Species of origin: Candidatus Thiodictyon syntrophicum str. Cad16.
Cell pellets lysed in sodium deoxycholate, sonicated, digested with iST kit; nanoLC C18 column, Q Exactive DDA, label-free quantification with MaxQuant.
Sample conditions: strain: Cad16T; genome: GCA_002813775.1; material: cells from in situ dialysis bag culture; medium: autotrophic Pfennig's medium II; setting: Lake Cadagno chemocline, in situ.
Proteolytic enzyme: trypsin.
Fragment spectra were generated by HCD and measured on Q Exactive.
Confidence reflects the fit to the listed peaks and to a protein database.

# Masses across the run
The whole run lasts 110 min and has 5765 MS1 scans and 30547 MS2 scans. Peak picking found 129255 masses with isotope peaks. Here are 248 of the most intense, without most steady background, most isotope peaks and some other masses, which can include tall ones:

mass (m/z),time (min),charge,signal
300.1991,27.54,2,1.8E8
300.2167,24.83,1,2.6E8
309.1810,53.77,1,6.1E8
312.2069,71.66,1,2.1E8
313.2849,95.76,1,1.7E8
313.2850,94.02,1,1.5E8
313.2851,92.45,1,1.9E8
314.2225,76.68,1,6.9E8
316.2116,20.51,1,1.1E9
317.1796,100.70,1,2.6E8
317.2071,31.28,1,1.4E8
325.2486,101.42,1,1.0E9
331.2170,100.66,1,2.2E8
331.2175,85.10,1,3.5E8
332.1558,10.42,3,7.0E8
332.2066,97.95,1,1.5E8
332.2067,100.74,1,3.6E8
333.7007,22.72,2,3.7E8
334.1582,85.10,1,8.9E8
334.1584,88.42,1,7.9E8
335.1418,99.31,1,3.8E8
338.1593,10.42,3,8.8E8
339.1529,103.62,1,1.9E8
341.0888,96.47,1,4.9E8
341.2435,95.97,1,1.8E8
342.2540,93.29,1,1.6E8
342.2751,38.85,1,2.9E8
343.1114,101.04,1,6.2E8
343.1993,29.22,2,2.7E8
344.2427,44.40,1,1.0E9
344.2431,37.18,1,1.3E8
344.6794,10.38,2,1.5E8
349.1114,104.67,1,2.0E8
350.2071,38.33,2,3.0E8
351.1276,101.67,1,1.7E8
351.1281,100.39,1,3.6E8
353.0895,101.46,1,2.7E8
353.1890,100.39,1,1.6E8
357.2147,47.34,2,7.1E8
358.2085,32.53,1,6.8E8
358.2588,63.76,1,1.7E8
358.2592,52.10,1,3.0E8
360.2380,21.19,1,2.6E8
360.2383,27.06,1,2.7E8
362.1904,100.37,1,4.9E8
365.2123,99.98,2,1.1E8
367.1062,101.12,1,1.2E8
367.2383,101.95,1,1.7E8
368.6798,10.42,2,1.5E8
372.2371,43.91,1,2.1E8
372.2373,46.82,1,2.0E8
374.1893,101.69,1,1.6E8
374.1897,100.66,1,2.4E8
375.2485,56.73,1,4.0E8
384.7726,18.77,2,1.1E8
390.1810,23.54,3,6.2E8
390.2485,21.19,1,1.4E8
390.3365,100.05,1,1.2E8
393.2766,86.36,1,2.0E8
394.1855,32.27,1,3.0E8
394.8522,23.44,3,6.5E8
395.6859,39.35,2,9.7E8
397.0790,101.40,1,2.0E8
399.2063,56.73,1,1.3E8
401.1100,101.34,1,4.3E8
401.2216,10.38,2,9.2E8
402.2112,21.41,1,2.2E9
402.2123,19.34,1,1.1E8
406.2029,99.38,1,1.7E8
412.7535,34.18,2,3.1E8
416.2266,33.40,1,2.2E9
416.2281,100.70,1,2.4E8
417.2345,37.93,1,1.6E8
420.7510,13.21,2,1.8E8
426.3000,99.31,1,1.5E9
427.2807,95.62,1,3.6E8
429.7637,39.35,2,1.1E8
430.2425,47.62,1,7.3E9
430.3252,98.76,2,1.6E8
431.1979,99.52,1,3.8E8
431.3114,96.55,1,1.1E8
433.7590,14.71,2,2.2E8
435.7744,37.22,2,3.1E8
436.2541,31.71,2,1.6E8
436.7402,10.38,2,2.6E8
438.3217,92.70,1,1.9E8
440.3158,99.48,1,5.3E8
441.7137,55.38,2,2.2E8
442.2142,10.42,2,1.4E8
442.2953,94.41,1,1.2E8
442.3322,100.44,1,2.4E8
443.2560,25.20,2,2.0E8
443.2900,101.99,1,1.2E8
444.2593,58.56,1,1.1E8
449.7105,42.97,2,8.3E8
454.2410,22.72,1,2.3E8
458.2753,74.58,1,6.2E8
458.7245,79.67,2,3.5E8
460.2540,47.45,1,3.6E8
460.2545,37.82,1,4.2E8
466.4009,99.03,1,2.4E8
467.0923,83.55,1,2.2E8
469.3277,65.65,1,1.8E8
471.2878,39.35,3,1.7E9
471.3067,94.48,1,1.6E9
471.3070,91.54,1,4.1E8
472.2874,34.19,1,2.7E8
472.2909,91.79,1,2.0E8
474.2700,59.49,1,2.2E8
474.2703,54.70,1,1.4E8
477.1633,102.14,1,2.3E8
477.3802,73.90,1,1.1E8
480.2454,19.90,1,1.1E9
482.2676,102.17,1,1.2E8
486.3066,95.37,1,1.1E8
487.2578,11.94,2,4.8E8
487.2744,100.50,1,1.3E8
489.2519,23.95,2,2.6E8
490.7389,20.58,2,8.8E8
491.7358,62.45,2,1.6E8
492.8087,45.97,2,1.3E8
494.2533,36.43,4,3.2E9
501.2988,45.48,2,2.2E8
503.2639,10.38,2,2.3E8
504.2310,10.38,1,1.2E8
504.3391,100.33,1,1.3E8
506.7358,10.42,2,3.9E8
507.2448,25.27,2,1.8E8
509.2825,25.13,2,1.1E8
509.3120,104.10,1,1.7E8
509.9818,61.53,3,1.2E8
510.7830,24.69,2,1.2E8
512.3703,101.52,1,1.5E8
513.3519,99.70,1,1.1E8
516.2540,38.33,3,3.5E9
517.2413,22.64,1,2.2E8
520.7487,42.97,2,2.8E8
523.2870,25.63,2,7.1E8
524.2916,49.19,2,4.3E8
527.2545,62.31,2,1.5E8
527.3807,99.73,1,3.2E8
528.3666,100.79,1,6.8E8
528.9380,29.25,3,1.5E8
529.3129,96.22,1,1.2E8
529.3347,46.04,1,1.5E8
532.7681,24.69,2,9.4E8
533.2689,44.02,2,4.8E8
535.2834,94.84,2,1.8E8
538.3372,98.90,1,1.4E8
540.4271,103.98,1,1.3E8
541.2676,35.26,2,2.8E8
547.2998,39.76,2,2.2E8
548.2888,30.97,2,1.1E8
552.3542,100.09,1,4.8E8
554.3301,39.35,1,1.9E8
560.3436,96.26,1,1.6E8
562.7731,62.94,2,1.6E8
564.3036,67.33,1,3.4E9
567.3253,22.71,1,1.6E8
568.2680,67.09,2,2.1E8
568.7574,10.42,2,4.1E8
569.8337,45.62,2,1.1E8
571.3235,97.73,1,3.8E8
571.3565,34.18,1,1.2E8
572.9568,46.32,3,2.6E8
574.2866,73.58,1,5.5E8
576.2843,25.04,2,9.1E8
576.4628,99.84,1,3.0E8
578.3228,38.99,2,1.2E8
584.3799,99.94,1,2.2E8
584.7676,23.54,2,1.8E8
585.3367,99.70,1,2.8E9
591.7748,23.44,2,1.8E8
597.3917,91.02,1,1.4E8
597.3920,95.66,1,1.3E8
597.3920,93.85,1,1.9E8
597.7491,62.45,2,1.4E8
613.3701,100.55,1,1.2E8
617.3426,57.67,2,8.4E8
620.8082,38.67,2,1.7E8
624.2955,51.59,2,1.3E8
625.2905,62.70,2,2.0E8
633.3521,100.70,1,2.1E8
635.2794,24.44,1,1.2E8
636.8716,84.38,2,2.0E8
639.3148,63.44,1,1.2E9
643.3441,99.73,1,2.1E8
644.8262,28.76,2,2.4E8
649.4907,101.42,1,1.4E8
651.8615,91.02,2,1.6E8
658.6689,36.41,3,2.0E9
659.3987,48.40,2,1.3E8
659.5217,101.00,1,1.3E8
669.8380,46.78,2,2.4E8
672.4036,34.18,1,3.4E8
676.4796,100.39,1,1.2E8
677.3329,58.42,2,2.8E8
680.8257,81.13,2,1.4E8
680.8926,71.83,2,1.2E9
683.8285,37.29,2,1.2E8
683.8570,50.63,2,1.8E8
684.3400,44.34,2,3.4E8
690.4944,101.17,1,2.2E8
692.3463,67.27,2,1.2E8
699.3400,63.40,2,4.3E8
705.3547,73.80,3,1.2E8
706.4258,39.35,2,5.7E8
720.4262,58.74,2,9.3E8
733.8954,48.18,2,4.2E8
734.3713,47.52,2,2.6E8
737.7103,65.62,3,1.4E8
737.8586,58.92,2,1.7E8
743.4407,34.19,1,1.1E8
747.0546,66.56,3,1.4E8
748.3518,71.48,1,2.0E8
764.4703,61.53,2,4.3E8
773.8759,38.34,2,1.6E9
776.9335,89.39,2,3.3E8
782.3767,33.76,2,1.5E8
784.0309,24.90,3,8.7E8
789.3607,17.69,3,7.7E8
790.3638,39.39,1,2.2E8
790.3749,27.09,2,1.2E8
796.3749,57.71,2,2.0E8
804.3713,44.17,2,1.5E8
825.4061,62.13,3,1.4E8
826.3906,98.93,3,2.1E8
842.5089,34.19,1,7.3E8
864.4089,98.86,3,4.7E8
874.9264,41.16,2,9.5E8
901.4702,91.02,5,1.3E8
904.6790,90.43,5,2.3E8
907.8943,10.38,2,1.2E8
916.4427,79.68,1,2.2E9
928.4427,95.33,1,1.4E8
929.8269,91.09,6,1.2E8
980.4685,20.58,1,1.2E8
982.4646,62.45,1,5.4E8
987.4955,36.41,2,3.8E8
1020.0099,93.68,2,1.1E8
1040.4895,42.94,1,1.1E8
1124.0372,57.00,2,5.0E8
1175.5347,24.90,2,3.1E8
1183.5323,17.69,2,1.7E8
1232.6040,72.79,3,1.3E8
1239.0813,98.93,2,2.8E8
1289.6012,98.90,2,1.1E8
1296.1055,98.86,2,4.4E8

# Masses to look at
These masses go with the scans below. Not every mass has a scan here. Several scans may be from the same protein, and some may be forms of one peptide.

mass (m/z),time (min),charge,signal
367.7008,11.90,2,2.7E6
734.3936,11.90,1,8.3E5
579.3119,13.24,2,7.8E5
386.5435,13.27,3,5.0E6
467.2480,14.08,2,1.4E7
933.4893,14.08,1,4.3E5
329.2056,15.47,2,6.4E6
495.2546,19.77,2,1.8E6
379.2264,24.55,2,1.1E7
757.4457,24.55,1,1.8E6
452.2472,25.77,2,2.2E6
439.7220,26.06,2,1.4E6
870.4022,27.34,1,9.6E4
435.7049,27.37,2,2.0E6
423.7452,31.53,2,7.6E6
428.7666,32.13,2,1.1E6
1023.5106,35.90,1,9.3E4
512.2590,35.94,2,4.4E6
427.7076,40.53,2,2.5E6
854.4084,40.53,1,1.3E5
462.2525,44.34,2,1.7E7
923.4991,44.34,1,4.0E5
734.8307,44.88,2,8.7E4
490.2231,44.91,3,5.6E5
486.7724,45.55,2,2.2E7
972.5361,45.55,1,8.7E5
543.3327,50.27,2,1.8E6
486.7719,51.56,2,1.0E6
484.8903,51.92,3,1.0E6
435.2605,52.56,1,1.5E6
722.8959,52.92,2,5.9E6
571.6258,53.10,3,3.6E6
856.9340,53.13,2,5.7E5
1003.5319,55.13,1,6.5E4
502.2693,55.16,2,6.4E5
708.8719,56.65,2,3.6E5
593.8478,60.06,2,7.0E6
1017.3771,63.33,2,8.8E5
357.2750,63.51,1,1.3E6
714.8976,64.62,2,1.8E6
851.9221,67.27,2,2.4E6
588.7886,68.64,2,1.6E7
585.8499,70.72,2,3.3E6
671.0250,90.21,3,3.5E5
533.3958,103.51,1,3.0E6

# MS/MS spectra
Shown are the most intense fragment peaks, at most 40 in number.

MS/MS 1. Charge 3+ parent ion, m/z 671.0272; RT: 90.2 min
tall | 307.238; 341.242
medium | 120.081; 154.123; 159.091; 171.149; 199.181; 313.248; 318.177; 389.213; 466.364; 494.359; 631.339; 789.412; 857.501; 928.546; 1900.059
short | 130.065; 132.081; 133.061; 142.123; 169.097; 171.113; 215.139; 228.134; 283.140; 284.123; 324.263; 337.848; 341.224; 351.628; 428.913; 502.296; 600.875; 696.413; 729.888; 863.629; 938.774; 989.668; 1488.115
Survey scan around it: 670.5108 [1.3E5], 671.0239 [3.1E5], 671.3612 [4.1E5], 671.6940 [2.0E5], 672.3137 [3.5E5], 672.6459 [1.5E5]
Match: GAQGALVWDGQALIEIAGNK
Assignment confidence: 90%
Protein: Adenosine kinase (THSYN_07455, A0A2K8U5I3, Candidatus Thiodictyon)
Annotation: y9 (928.546); y6 (631.339); y8 (857.501); y3 (318.177); immonium W (159.091); y4 (389.213); y5 (502.296)

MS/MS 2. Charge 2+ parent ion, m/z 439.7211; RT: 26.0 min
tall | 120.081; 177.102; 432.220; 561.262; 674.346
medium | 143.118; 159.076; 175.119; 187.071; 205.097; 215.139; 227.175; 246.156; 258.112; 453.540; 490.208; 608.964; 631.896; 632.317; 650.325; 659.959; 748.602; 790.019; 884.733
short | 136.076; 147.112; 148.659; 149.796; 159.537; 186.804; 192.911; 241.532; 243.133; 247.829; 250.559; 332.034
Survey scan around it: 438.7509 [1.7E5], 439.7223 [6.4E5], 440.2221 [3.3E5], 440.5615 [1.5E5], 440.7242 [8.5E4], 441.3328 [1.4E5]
Match: GFIEGEAR
Assignment confidence: 99%
Protein: SAM-dependent methyltransferase (THSYN_03455, A0A2K8U3Y2, Candidatus Thiodictyon)
Annotation: y5 (561.262); y4 (432.220); immonium F (120.081); y6 (674.346); a2 (177.102); y2 (246.156); internal IE-CO (215.139); y1 (175.119); internal EG-CO (159.076); b2 (205.097); internal EG (187.071); internal IE (243.133)

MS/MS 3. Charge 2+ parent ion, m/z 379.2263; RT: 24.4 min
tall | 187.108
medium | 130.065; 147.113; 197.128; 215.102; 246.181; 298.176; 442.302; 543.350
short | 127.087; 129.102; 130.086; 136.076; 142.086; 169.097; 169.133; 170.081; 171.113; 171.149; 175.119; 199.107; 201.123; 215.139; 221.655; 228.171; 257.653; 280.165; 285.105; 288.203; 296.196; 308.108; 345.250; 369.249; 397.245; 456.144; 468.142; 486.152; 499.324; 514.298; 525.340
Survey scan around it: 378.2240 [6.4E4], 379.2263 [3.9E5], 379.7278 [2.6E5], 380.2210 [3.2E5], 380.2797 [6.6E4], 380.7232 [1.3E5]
Match: DVTPVVK
Assignment confidence: 99%
Protein: Inner membrane protein YgaP-like transmembrane domain-containing protein (THSYN_15135, A0A2K8U9R8, Candidatus Thiodictyon)
Annotation: a2 (187.108); y5 (543.350); y4 (442.302); y2 (246.181); b2 (215.102); internal VTP (298.176); internal PV (197.128); y1 (147.113); y5-H2O (525.340); y1-H2O (129.102); internal VTPV (397.245); internal PV-CO (169.133); internal PVV (296.196); internal VTP-H2O (280.165); y1-NH3 (130.086); internal TP (199.107); internal TP-CO (171.113); internal VT (201.123); y4²⁺ (221.655); y3 (345.250); y2-H2O (228.171)

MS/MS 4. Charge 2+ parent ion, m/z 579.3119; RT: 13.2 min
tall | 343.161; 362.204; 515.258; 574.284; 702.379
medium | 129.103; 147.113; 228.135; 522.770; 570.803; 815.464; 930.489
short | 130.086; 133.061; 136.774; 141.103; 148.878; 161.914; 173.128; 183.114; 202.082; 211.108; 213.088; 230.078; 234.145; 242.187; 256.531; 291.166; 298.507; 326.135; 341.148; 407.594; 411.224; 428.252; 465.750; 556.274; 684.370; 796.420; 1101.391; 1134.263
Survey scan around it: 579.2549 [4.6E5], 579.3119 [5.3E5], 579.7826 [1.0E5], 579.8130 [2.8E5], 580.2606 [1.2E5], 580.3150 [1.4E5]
Match: LNDLKPDAGSK
Assignment confidence: 99%
Protein: Large ribosomal subunit protein uL15 (rplO, A0A2K8UDJ9, Candidatus Thiodictyon)
Annotation: y6 (574.284); b3 (343.161); y4 (362.204); y7 (702.379); y1-H2O (129.103); y10²⁺ (522.770); b2 (228.135); y9 (930.489); prec-NH3²⁺ (570.803); y8 (815.464); y1 (147.113); y6-H2O (556.274); internal ND (230.078); b7 (796.420); b3-NH3 (326.135); y3 (291.166); y7-H2O (684.370); y2 (234.145); y9²⁺ (465.750); internal LK (242.187); internal PDAG (341.148); y1-NH3 (130.086); b2-NH3 (211.108); internal ND-CO (202.082); internal PD (213.088)

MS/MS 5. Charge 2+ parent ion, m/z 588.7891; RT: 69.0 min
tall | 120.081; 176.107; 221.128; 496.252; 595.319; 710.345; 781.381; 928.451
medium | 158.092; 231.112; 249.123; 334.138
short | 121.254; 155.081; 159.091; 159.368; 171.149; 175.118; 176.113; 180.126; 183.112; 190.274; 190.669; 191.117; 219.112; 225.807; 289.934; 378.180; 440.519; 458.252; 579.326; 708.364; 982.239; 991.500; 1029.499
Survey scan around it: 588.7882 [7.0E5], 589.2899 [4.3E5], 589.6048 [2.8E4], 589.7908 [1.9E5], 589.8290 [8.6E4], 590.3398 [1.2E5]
Match: FTFADVASYR
Assignment confidence: 99%
Protein: Cation/acetate symporter ActP (actP, A0A2K8UFN5, Candidatus Thiodictyon)
Annotation: immonium F (120.081); y8 (928.451); y7 (781.381); y5 (595.319); y6 (710.345); a2 (221.128); y4 (496.252); b2 (249.123); b2-H2O (231.112); y1-NH3 (158.092); internal FAD (334.138); y9 (1029.499); y1 (175.118); b3-H2O (378.180); internal FA-CO (191.117); internal FA (219.112)

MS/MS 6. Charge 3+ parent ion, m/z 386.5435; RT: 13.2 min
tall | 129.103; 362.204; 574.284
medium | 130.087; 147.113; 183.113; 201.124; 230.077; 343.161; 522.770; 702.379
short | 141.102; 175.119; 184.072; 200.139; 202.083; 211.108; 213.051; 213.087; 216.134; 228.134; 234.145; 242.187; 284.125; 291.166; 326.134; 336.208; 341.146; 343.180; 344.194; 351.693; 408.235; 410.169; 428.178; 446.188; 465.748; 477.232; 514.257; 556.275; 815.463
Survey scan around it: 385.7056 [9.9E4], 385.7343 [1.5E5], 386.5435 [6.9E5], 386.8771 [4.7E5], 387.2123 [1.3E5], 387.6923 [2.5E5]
Same neutral mass as scan 4, at another charge and at about the same time. Shared peaks include scan 4's y2, y3, y4, y6, y7, y8, y9²⁺ and y10²⁺.
Match: LNDLKPDAGSK
Assignment confidence: 99%
Protein: Large ribosomal subunit protein uL15 (rplO, A0A2K8UDJ9, Candidatus Thiodictyon)
Annotation: y6 (574.284); y1-H2O (129.103); y4 (362.204); internal ND (230.077); y7 (702.379); b3 (343.161); y10²⁺ (522.770); y1 (147.113); y1-NH3 (130.087); y6-H2O (556.275); y2 (234.145); y3 (291.166); y10-NH3²⁺ (514.257); y5 (477.232); internal LK (242.187); internal PDAGS (428.178); b2-NH3 (211.108); internal ND-CO (202.083); internal PD (213.087); y7²⁺ (351.693); internal PDA (284.125); y9²⁺ (465.748); y4-H2O (344.194); y8 (815.463); b2 (228.134); y8²⁺ (408.235); y2-H2O (216.134); internal PDAG (341.146); y7-NH3²⁺ (343.180); a2 (200.139); b3-NH3 (326.134)

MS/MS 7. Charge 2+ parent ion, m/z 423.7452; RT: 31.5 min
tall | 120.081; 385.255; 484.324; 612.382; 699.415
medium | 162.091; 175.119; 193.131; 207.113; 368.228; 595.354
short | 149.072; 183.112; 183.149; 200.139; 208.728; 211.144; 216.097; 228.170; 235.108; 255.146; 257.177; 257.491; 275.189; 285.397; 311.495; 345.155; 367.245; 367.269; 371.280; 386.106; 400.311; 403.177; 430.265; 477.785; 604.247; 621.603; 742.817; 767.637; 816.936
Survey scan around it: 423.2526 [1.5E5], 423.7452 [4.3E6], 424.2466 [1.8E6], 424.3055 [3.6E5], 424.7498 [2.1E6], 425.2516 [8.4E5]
Match: FSQVPIR
Assignment confidence: 99%
Protein: Cation/acetate symporter ActP (actP, A0A2K8UFN5, Candidatus Thiodictyon)
Annotation: y3 (385.255); immonium F (120.081); y4 (484.324); y5 (612.382); y6 (699.415); a2 (207.113); y1 (175.119); y3-NH3 (368.228); y5-NH3 (595.354); b3-H2O (345.155); internal SQ (216.097); internal PI (211.144); b2 (235.108); y3-H2O (367.245); internal PI-CO (183.149)

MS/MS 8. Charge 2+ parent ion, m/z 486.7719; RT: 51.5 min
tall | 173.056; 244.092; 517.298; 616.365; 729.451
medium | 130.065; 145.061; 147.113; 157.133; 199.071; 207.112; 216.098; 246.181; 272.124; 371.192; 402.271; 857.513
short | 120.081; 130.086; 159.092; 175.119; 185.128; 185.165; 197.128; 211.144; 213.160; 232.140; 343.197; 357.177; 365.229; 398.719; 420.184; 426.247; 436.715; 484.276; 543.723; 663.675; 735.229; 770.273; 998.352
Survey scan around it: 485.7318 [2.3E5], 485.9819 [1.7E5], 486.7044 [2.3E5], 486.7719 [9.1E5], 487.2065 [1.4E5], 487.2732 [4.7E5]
Match: DGALVDGVVK
Assignment confidence: 99%
Protein: Cation/acetate symporter ActP (actP, A0A2K8UFN5, Candidatus Thiodictyon)
Annotation: y6 (616.365); b2 (173.056); b3 (244.092); y7 (729.451); y5 (517.298); internal VDG (272.124); y4 (402.271); internal VDGV (371.192); y2 (246.181); a2 (145.061); a3 (216.098); y1 (147.113); internal AL-CO (157.133); y9 (857.513); b4 (357.177); internal AL (185.128); internal LV-CO (185.165); y1-NH3 (130.086); y7²⁺ (365.229); internal LV (213.160)

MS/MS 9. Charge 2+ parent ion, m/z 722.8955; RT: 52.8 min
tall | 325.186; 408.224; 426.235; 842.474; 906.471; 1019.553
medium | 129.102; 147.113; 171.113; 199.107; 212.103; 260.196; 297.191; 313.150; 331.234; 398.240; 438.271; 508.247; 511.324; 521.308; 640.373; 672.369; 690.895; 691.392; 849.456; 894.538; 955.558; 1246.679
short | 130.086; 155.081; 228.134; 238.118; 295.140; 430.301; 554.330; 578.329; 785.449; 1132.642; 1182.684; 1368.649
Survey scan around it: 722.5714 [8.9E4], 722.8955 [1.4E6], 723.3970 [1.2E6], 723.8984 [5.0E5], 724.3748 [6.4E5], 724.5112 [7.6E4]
Match: TPGGLLGGTNM(ox)VAIK
Assignment confidence: 99%
Protein: Cation/acetate symporter ActP (actP, A0A2K8UFN5, Candidatus Thiodictyon)
Annotation: y9 (906.471); y9-CH4SO (842.474); y10 (1019.553); b5-H2O (408.224); internal PGGL (325.186); b5 (426.235); y10-CH4SO (955.558); internal PGG (212.103); a2 (171.113); b6-H2O (521.308); a5 (398.240); b4 (313.150); y1 (147.113); y14²⁺ (672.369); b2 (199.107); y14-CH4SO²⁺ (640.373); prec-CH4SO²⁺ M+1 (691.392); y13 (1246.679); y3 (331.234); internal PGGLL (438.271); y2 (260.196); prec-CH4SO²⁺ (690.895); y8 (849.456); y1-H2O (129.102); y8-CH4SO (785.449); b3-H2O (238.118); b7-H2O (578.329); internal PG (155.081); y13-CH4SO (1182.684); b4-H2O (295.140); y1-NH3 (130.086); y11 (1132.642); a3 (228.134); y4 (430.301)

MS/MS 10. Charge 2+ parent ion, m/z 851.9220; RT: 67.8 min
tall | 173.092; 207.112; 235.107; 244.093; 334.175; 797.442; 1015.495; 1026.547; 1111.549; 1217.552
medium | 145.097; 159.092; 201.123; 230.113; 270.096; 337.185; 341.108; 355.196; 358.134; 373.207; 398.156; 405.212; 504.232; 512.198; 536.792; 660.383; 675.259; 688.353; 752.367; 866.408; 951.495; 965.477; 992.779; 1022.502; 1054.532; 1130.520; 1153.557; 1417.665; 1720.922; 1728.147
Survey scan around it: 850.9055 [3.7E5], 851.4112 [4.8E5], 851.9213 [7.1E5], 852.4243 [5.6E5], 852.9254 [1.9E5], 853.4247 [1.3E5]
Match: TALSLSDPNM(ox)VTYFK
Assignment confidence: 90%
Protein: Adenosine kinase (THSYN_07455, A0A2K8U5I3, Candidatus Thiodictyon)
Annotation: y8 (1015.495); b2 (173.092); y10 (1217.552); y8-CH4SO (951.495); y12 (1417.665); b4 (373.207); b4-H2O (355.196); a2 (145.097); y9 (1130.520); y10-CH4SO (1153.557); b7 (688.353)

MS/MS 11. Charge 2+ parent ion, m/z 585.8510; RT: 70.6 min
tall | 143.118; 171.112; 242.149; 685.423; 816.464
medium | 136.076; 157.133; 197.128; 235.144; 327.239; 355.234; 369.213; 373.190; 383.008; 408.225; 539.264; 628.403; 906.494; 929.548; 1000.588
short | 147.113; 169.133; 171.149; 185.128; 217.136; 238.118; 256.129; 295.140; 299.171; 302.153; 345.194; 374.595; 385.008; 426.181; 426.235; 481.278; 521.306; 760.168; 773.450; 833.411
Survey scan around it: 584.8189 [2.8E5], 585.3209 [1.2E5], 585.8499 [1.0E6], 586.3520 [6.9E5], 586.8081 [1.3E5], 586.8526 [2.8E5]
Match: GLAIMGPGTLIK
Assignment confidence: 99%
Protein: Cation/acetate symporter ActP (actP, A0A2K8UFN5, Candidatus Thiodictyon)
Annotation: y8 (816.464); b3 (242.149); y7 (685.423); b2 (171.112); a2 (143.118); y6 (628.403); y9 (929.548); internal LA-CO (157.133); y10 (1000.588); b4 (355.234); internal AIMG (373.190); a4 (327.239); internal PGTL (369.213); internal LA (185.128); internal IMG (302.153); y1 (147.113); internal PGT-H2O (238.118); internal PGT (256.129)

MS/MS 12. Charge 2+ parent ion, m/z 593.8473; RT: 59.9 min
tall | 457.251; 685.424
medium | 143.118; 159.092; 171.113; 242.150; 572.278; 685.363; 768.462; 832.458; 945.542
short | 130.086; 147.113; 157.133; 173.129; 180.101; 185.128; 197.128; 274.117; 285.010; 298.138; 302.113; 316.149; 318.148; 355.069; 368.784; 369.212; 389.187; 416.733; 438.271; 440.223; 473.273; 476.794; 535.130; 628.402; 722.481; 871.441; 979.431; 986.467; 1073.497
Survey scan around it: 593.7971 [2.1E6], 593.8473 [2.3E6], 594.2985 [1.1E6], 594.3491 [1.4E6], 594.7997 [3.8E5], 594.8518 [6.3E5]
Relative to scan 11, the neutral mass is about 15.99 Da heavier. The peaks in common include scan 11's b2, b3, y1, y6 and y7. Moved by the same mass: that scan's y8 to 832.458, y9 to 945.542.
Match: GLAIM(ox)GPGTLIK
Assignment confidence: 99%
Protein: Cation/acetate symporter ActP (actP, A0A2K8UFN5, Candidatus Thiodictyon)
Annotation: y7 (685.424); y8 (832.458); b2 (171.113); b3 (242.150); y8-CH4SO (768.462); a2 (143.118); y9 (945.542); y6 (628.402); y8²⁺ (416.733); internal LA (185.128); y1 (147.113); internal LA-CO (157.133); y9²⁺ (473.273); internal IM(ox)G (318.148); b5-CH4SO (438.271); internal AIM(ox)G (389.187); internal PGTL (369.212); y1-NH3 (130.086)

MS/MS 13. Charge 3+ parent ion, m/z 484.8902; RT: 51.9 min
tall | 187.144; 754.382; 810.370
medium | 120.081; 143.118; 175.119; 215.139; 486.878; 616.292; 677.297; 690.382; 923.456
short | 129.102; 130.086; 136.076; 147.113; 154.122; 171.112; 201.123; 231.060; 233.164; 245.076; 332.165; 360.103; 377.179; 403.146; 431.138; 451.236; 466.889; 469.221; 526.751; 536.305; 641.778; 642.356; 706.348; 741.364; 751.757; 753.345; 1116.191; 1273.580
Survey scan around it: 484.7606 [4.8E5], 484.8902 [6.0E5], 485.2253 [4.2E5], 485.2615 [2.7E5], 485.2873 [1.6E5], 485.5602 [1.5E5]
Match: VADDELGHFYMR
Assignment confidence: 99%
Protein: Adenosine kinase (THSYN_07455, A0A2K8U5I3, Candidatus Thiodictyon)
Annotation: y6 (810.370); y4 (616.292); a2 (143.118); immonium F (120.081); y11²⁺ (677.297); y1 (175.119); y7 (923.456); y5 (753.345); b2 (171.112); internal ADDE (431.138); y10²⁺ (641.778); y3 (469.221); y8²⁺ (526.751); y5²⁺ (377.179); immonium Y (136.076); internal DDE (360.103)

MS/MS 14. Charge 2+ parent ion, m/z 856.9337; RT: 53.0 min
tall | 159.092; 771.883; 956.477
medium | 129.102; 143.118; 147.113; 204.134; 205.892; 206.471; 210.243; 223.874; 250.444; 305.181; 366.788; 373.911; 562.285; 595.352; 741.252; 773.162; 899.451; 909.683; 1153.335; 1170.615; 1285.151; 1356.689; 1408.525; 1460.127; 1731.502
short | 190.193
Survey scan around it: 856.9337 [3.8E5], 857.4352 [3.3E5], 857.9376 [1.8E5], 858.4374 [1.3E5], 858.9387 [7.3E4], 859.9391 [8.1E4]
Match: AVWGETLGHTVADATGK
Assignment confidence: 99%
Protein: Cation/acetate symporter ActP (actP, A0A2K8UFN5, Candidatus Thiodictyon)
Annotation: immonium W (159.092); y15²⁺ (771.883); y10 (956.477); y2 (204.134); y12 (1170.615); y14 (1356.689); y9 (899.451); y6 (562.285); a2 (143.118); y1 (147.113); y3 (305.181); y1-H2O (129.102)

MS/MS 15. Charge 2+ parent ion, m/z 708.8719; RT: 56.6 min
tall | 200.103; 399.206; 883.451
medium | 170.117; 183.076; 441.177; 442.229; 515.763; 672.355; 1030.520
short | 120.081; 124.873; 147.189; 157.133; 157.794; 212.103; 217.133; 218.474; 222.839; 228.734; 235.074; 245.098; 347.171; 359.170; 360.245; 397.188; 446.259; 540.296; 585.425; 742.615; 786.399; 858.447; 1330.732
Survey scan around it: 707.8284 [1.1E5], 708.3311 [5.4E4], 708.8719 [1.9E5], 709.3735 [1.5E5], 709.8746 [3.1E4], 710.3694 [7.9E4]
Match: no confident match

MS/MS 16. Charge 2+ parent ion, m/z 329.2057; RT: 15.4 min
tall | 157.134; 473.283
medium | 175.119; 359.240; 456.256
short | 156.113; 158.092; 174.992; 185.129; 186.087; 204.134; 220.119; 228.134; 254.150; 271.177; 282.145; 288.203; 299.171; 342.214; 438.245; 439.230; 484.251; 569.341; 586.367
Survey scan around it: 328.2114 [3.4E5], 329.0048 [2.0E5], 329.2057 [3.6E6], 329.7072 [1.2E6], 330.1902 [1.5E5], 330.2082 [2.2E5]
Match: ALVGAAR
Assignment confidence: 50%
Not ruled out: ALGVAAR [5%]
Annotation for the leading candidate: y5 (473.283); a2 (157.134); y1 (175.119); y5-NH3 (456.256); b2 (185.129); internal VGAA (299.171); y1-NH3 (158.092); y6 (586.367); y6-NH3 (569.341); internal VGA (228.134)

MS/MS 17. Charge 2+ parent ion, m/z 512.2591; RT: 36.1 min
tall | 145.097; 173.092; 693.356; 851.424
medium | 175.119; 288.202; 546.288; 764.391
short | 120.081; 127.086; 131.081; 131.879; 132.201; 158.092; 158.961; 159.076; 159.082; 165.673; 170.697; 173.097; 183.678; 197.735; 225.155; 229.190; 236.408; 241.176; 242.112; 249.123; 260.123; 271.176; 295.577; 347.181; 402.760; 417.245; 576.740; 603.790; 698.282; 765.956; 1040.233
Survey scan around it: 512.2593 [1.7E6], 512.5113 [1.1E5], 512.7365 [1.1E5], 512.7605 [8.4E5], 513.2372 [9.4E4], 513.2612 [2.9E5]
Match: TASAFEEIR
Assignment confidence: 99%
Protein: Large ribosomal subunit protein uL15 (rplO, A0A2K8UDJ9, Candidatus Thiodictyon)
Annotation: y7 (851.424); a2 (145.097); y5 (693.356); b2 (173.092); y6 (764.391); y2 (288.202); y4 (546.288); y1 (175.119); b3 (260.123); immonium F (120.081); y5²⁺ (347.181); y3 (417.245); internal AS (159.076); internal AS-CO (131.081); b3-H2O (242.112); y1-NH3 (158.092); y2-NH3 (271.176)

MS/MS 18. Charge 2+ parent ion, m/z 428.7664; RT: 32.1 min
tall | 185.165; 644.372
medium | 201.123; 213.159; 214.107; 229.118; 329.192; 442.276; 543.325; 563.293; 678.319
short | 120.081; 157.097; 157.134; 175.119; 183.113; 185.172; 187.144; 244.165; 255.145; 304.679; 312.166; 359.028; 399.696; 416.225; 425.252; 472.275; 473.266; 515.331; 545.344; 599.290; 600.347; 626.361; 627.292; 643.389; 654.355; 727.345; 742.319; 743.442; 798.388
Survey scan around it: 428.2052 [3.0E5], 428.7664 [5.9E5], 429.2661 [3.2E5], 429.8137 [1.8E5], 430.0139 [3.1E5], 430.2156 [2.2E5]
Match: LVTTLGPR
Assignment confidence: 99%
Protein: Adenosine kinase (THSYN_07455, A0A2K8U5I3, Candidatus Thiodictyon)
Annotation: y6 (644.372); a2 (185.165); internal VT (201.123); y4 (442.276); b2 (213.159); y5 (543.325); y3 (329.192); y1 (175.119); y3-NH3 (312.166); y7 (743.442); internal VT-H2O (183.113); y6-H2O (626.361); y2-NH3 (255.145); y4-NH3 (425.252)

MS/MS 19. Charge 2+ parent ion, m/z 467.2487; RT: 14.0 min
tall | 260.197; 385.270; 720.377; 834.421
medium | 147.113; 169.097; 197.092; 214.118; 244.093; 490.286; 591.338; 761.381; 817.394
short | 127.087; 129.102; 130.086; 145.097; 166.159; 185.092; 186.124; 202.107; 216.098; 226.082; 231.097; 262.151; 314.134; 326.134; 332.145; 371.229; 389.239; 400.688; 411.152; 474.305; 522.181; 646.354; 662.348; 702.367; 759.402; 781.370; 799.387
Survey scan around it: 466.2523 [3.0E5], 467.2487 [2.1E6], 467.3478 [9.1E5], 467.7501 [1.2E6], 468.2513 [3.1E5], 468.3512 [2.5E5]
Match: VNETTELK
Assignment confidence: 99%
Protein: Cation/acetate symporter ActP (actP, A0A2K8UFN5, Candidatus Thiodictyon)
Annotation: y7 (834.421); y6 (720.377); y2 (260.197); b2 (214.118); y5 (591.338); y4 (490.286); y7-NH3 (817.394); y1 (147.113); b2-NH3 (197.092); internal NE (244.093); y1-H2O (129.102); y6-H2O (702.367); internal ET (231.097); internal ETT-H2O (314.134); y3 (389.239); y3-H2O (371.229); internal ETT (332.145); y1-NH3 (130.086); b3-NH3 (326.134); internal NE-H2O (226.082); internal NE-CO (216.098); a2 (186.124)

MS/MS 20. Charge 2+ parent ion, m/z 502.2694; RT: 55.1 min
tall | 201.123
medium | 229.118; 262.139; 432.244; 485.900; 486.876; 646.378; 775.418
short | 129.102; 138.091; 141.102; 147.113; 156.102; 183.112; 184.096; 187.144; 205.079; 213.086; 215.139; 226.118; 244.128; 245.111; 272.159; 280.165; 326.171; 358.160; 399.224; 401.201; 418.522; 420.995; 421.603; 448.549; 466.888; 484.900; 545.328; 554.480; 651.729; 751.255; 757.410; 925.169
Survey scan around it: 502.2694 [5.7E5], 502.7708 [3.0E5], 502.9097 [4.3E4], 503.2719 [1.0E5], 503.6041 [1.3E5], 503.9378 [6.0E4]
Match: DLETLGIDK
Assignment confidence: 99%
Protein: Adenosine kinase (THSYN_07455, A0A2K8U5I3, Candidatus Thiodictyon)
Annotation: a2 (201.123); y2 (262.139); y4 (432.244); y7 (775.418); y6 (646.378); b2 (229.118); y7-H2O (757.410); y5 (545.328); y1 (147.113); internal TL-CO (187.144); internal TLG (272.159); b3 (358.160); internal LGID (399.224); internal TL (215.139); y1-H2O (129.102); y2-H2O (244.128); internal ETLG (401.201); y2-NH3 (245.111)

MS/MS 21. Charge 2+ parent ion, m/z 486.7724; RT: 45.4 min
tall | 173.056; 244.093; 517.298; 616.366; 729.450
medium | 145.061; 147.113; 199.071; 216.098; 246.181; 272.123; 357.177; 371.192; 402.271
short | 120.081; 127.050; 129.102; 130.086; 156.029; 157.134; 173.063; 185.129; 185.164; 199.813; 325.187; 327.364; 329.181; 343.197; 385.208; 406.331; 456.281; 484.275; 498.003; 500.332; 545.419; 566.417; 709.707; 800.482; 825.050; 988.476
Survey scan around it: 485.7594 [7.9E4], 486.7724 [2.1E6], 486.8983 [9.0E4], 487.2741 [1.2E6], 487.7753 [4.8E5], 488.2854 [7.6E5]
The same precursor as scan 8, but 6 min earlier. Recurring here: scan 8's b3, b4, y1, y2, y4, y5, y6 and y7.
Match: DGALVDGVVK
Assignment confidence: 99%
Protein: Cation/acetate symporter ActP (actP, A0A2K8UFN5, Candidatus Thiodictyon)
Annotation: b2 (173.056); b3 (244.093); y6 (616.366); y7 (729.450); y5 (517.298); y2 (246.181); y4 (402.271); internal VDGV (371.192); internal VDG (272.123); a2 (145.061); y1 (147.113); b4 (357.177); a3 (216.098); y1-H2O (129.102); internal LVDG (385.208); y1-NH3 (130.086); internal AL (185.129); y8 (800.482); internal AL-CO (157.134); a4 (329.181)

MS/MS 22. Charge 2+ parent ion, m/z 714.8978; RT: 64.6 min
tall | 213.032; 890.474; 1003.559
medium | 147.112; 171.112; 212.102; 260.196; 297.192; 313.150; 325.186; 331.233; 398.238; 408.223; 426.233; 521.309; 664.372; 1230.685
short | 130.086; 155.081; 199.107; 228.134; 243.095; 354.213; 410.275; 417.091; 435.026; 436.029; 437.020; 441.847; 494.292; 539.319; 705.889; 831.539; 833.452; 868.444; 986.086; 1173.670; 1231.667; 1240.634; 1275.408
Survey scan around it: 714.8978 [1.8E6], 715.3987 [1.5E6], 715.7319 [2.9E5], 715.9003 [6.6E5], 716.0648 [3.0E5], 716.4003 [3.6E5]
Compared with scan 9, this peptide measures about 16.00 Da lighter. The peaks in common include that scan's b2, b4, b5, y1, y2 and y3. Moved by the same mass, divided by the ion's charge: scan 9's y8 to 833.452, y9 to 890.474, y10 to 1003.559, y13 to 1230.685, y14²⁺ to 664.372.
Match: TPGGLLGGTNMVAIK
Assignment confidence: 99%
Protein: Cation/acetate symporter ActP (actP, A0A2K8UFN5, Candidatus Thiodictyon)
Annotation: y9 (890.474); y10 (1003.559); y13 (1230.685); internal PGGL (325.186); y14²⁺ (664.372); y1 (147.112); b6-H2O (521.309); b5-H2O (408.223); a2 (171.112); y2 (260.196); a5 (398.238); b5 (426.233); y3 (331.233); internal PGG (212.102); b4 (313.150); y12 (1173.670); a3 (228.134); y8 (833.452); prec-H2O²⁺ (705.889); b2 (199.107); b10 (868.444); b6 (539.319); internal PG (155.081); y1-NH3 (130.086)

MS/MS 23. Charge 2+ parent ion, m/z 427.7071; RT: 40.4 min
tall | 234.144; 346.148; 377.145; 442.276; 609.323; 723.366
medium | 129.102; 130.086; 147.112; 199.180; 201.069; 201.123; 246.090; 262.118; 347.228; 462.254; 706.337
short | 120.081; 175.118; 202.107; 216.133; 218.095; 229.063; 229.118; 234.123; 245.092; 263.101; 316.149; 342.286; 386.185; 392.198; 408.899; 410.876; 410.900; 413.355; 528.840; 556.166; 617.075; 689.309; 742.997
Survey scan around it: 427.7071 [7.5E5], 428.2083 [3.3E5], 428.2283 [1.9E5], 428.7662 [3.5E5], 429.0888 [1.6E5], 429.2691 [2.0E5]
Match: MNFDISK
Assignment confidence: 99%
Protein: Inner membrane protein YgaP-like transmembrane domain-containing protein (THSYN_15135, A0A2K8U9R8, Candidatus Thiodictyon)
Annotation: y2 (234.144); internal NFD (377.145); y5 (609.323); y6 (723.366); y6-NH3 (706.337); y3 (347.228); y4 (462.254); internal NF (262.118); y1 (147.112); b2 (246.090); y1-H2O (129.102); internal IS (201.123); y1-NH3 (130.086); y2-H2O (216.133); b2-NH3 (229.063); immonium F (120.081); internal FD (263.101); internal DI (229.118); internal DIS (316.149); internal NF-CO (234.123); a2 (218.095)

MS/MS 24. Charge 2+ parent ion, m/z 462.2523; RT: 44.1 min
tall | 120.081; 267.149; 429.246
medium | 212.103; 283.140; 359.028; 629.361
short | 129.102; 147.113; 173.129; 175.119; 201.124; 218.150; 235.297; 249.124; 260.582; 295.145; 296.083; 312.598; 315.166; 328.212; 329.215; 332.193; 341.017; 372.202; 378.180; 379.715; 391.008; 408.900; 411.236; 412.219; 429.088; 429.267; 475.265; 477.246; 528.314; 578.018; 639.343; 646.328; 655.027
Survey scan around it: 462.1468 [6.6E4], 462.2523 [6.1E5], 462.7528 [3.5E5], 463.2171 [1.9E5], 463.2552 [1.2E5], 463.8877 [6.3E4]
Match: FFTVPNAK
Assignment confidence: 99%
Protein: Cation/acetate symporter ActP (actP, A0A2K8UFN5, Candidatus Thiodictyon)
Annotation: immonium F (120.081); y4 (429.246); a2 (267.149); y6 (629.361); internal PNA (283.140); internal PN (212.103); y4-NH3 (412.219); y5 (528.314); y2 (218.150); y7-H2O²⁺ (379.715); b2 (295.145); y4-H2O (411.236); b3-H2O (378.180); y3 (332.193); y1 (147.113); y1-H2O (129.102); y3-NH3 (315.166); b4-H2O (477.246); internal FT (249.124); y2-NH3 (201.124)

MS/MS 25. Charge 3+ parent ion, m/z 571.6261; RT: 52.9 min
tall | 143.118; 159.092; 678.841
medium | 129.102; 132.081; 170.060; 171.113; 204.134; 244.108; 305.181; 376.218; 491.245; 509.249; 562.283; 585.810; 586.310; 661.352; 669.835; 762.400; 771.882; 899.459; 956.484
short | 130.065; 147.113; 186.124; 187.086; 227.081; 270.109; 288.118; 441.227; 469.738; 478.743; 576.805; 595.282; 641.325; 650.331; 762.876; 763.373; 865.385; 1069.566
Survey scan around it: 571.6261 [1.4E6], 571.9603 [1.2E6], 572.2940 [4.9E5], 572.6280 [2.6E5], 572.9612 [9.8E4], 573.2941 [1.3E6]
Same neutral mass as scan 14, at another charge and at about the same time. Shared peaks include scan 14's y1, y2, y3, y6, y9, y10 and y15²⁺.
Match: AVWGETLGHTVADATGK
Assignment confidence: 99%
Protein: Cation/acetate symporter ActP (actP, A0A2K8UFN5, Candidatus Thiodictyon)
Annotation: immonium W (159.092); a2 (143.118); y14²⁺ (678.841); y15²⁺ (771.882); b2 (171.113); y8 (762.400); y2 (204.134); y10 (956.484); y4 (376.218); y6 (562.283); y7 (661.352); y9 (899.459); y3 (305.181); y12²⁺ M+1 (586.310); y12²⁺ (585.810); y5 (491.245); y1-H2O (129.102); y14-H2O²⁺ (669.835); internal WG (244.108); y13²⁺ (650.331); y10-H2O²⁺ (469.738); y11 (1069.566); y1 (147.113); y13-H2O²⁺ (641.325); y12-H2O²⁺ (576.805); y2-H2O (186.124); y15-NH3²⁺ (763.373); internal GET (288.118); y9-H2O²⁺ (441.227); internal GET-H2O (270.109); y10²⁺ (478.743); y15-H2O²⁺ (762.876)

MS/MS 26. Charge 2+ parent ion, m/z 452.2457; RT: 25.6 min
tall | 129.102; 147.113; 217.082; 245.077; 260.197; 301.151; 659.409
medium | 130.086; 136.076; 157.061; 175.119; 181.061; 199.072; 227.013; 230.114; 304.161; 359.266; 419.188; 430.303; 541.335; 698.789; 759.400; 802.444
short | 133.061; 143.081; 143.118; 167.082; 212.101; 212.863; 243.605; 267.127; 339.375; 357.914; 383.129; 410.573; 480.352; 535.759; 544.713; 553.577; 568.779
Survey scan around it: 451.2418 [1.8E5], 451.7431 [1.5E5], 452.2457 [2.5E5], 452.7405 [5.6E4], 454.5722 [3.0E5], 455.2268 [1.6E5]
Match: DETQAVLK
Assignment confidence: 85%
Protein: Adenosine kinase (THSYN_07455, A0A2K8U5I3, Candidatus Thiodictyon)
Annotation: a2 (217.082); y6 (659.409); y2 (260.197); internal TQA (301.151); y1 (147.113); b2 (245.077); y1-H2O (129.102); y3 (359.266); internal TQ (230.114); y4 (430.303); y1-NH3 (130.086); y5-NH3 (541.335); internal TQ-H2O (212.101)

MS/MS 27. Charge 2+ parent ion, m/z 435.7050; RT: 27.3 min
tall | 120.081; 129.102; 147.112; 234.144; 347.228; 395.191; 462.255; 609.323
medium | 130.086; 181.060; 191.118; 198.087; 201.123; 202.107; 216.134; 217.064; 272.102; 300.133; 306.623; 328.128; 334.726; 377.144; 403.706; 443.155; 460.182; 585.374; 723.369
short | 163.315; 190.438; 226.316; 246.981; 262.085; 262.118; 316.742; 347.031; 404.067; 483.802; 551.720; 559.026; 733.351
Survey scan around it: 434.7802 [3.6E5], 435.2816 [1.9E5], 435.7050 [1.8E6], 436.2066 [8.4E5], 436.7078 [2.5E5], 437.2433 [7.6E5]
Compared with scan 23, the neutral mass is about 16.00 Da heavier. Shared peaks include scan 23's y1, y2, y3, y4, y5 and y6. Shifted by that mass: scan 23's b2 to 262.085.
Match: M(ox)NFDISK
Assignment confidence: 99%
Protein: Inner membrane protein YgaP-like transmembrane domain-containing protein (THSYN_15135, A0A2K8U9R8, Candidatus Thiodictyon)
Annotation: y2 (234.144); immonium F (120.081); y5 (609.323); y1 (147.112); y3 (347.228); y4 (462.255); y1-H2O (129.102); y1-NH3 (130.086); y2-H2O (216.134); y6 (723.369); prec-CH4SO²⁺ (403.706); internal NFD (377.144); internal IS (201.123); b2-CH4SO (198.087); b4-CH4SO (460.182); b2 (262.085); internal NF (262.118)

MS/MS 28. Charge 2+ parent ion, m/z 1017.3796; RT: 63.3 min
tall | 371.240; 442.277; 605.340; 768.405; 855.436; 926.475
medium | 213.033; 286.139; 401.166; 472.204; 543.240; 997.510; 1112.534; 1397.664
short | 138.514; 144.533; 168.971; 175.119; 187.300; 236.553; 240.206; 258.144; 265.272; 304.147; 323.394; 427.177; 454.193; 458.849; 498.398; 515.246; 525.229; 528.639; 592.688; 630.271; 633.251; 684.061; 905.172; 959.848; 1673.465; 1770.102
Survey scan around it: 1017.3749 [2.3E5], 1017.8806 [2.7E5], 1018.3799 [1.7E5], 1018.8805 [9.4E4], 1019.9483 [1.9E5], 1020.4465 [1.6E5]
Match: unknown

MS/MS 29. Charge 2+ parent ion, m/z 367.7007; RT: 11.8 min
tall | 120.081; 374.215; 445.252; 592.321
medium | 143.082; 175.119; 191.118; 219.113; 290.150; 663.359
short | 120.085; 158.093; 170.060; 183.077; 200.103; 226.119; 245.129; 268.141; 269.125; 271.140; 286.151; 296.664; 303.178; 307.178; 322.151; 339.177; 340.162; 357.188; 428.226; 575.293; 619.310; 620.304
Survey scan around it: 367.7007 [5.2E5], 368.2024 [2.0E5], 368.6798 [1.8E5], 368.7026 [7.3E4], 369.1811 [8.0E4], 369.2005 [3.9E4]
Match: AAFAAQR
Assignment confidence: 99%
Protein: Cation/acetate symporter ActP (actP, A0A2K8UFN5, Candidatus Thiodictyon)
Annotation: immonium F (120.081); y4 (445.252); y5 (592.321); y3 (374.215); internal AF-CO (191.118); y1 (175.119); internal AF (219.113); b2 (143.082); y6 (663.359); b3 (290.150); y2 (303.178); y2-NH3 (286.151); internal AQ (200.103); y3-NH3 (357.188); y5-NH3 (575.293); y1-NH3 (158.093); y5²⁺ (296.664); y4-NH3 (428.226); internal AAQ (271.140)

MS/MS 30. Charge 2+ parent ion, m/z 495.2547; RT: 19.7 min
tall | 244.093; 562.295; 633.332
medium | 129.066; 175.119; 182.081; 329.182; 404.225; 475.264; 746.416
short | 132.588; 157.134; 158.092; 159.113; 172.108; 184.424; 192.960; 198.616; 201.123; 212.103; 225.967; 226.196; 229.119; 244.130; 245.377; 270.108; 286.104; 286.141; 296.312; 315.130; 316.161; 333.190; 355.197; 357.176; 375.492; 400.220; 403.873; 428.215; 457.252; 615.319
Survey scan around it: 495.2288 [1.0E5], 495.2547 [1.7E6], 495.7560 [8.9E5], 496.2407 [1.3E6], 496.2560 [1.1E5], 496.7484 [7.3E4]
Match: AGDLASAASAR
Assignment confidence: 99%
Protein: Adenosine kinase (THSYN_07455, A0A2K8U5I3, Candidatus Thiodictyon)
Annotation: y7 (633.332); y6 (562.295); b3 (244.093); y5 (475.264); a4 (329.182); y4 (404.225); y8 (746.416); y1 (175.119); b2 (129.066); a5 (400.220); y7-H2O (615.319); internal DL (229.119); y3-NH3 (316.161); internal DL-CO (201.123); y5-H2O (457.252); internal GDL (286.141); y1-NH3 (158.092); b5 (428.215); b4 (357.176); y3 (333.190)

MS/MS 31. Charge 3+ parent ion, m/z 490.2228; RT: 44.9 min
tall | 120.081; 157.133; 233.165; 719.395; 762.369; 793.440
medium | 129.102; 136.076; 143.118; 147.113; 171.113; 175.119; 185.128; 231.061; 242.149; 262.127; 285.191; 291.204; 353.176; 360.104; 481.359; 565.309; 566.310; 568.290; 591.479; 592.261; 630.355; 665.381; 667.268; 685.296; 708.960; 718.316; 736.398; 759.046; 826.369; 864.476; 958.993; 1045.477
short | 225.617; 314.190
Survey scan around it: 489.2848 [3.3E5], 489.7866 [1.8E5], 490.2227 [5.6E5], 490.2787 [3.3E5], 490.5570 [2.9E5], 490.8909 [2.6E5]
Relative to scan 13, this peptide measures about 16.00 Da heavier. The peaks in common include that scan's b2 and y1. Moved by the same mass, divided by the ion's charge: that scan's y6 to 826.369, y11²⁺ to 685.296.
Match: VADDELGHFYM(ox)R
Assignment confidence: 90%
Protein: Adenosine kinase (THSYN_07455, A0A2K8U5I3, Candidatus Thiodictyon)
Annotation: immonium F (120.081); y6-CH4SO (762.369); a2 (143.118); y1 (175.119); y6 (826.369); y4-CH4SO (568.290); y11²⁺ (685.296); immonium Y (136.076); internal DDE (360.104); y9²⁺ (592.261); b2 (171.113)

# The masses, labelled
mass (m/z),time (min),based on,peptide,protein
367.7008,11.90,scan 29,AAFAAQR,actP
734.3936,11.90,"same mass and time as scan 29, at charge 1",AAFAAQR,actP
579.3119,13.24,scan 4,LNDLKPDAGSK,rplO
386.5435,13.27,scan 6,LNDLKPDAGSK,rplO
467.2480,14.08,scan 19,VNETTELK,actP
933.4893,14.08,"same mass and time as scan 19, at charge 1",VNETTELK,actP
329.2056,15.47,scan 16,ALVGAAR (only a guess),-
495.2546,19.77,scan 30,AGDLASAASAR,Adenosine kinase (A0A2K8U5I3)
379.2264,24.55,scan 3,DVTPVVK,Inner membrane protein YgaP-like transmembrane domain-containing protein (A0A2K8U9R8)
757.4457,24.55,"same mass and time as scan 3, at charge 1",DVTPVVK,Inner membrane protein YgaP-like transmembrane domain-containing protein (A0A2K8U9R8)
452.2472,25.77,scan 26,DETQAVLK,Adenosine kinase (A0A2K8U5I3)
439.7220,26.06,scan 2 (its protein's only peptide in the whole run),GFIEGEAR,SAM-dependent methyltransferase (A0A2K8U3Y2) (rests on one peptide)
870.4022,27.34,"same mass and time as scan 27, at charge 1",M(ox)NFDISK,Inner membrane protein YgaP-like transmembrane domain-containing protein (A0A2K8U9R8)
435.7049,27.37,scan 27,M(ox)NFDISK,Inner membrane protein YgaP-like transmembrane domain-containing protein (A0A2K8U9R8)
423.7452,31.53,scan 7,FSQVPIR,actP
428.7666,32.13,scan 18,LVTTLGPR,Adenosine kinase (A0A2K8U5I3)
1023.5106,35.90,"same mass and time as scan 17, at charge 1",TASAFEEIR,rplO
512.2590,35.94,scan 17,TASAFEEIR,rplO
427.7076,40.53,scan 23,MNFDISK,Inner membrane protein YgaP-like transmembrane domain-containing protein (A0A2K8U9R8)
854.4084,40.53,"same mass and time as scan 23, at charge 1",MNFDISK,Inner membrane protein YgaP-like transmembrane domain-containing protein (A0A2K8U9R8)
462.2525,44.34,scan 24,FFTVPNAK,actP
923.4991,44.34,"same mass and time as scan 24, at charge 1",FFTVPNAK,actP
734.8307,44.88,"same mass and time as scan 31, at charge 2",VADDELGHFYM(ox)R,Adenosine kinase (A0A2K8U5I3)
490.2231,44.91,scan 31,VADDELGHFYM(ox)R,Adenosine kinase (A0A2K8U5I3)
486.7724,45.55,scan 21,DGALVDGVVK,actP
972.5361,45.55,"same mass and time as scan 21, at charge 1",DGALVDGVVK,actP
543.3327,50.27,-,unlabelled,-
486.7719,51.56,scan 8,DGALVDGVVK,actP
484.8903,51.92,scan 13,VADDELGHFYMR,Adenosine kinase (A0A2K8U5I3)
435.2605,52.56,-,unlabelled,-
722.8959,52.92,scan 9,TPGGLLGGTNM(ox)VAIK,actP
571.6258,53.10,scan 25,AVWGETLGHTVADATGK,actP
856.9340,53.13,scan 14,AVWGETLGHTVADATGK,actP
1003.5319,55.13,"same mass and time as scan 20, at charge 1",DLETLGIDK,Adenosine kinase (A0A2K8U5I3)
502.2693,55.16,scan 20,DLETLGIDK,Adenosine kinase (A0A2K8U5I3)
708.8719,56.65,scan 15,unlabelled,-
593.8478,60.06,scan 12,GLAIM(ox)GPGTLIK,actP
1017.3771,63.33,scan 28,unlabelled,-
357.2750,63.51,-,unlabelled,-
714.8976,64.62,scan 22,TPGGLLGGTNMVAIK,actP
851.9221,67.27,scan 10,TALSLSDPNM(ox)VTYFK,Adenosine kinase (A0A2K8U5I3)
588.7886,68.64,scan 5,FTFADVASYR,actP
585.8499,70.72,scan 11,GLAIMGPGTLIK,actP
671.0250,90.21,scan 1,GAQGALVWDGQALIEIAGNK,Adenosine kinase (A0A2K8U5I3)
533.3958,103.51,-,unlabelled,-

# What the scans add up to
- Scans 1, 10, 13, 18, 20, 26, 30 and 31: 7 peptides of Adenosine kinase (THSYN_07455, A0A2K8U5I3, Candidatus Thiodictyon). These scans cover residues 24-32, 83-94, 185-199, 248-267, 297-315 and 319-326 of its 329 residues.
- Scans 3, 23 and 27: 2 peptides of Inner membrane protein YgaP-like transmembrane domain-containing protein (THSYN_15135, A0A2K8U9R8, Candidatus Thiodictyon). These scans cover residues 1-7 and 66-72 of its 72 residues.
- Scans 4, 6 and 17: 2 peptides of Large ribosomal subunit protein uL15 (rplO, A0A2K8UDJ9, Candidatus Thiodictyon). These scans cover residues 3-13 and 70-78 of its 144 residues.
- Scans 5, 7, 8, 9, 11, 12, 14, 19, 21, 22, 24, 25 and 29: 9 peptides of Cation/acetate symporter ActP (actP, A0A2K8UFN5, Candidatus Thiodictyon). These scans cover residues 136-152, 253-264, 290-297, 337-361, 412-419, 497-513 and 554-560 of its 575 residues.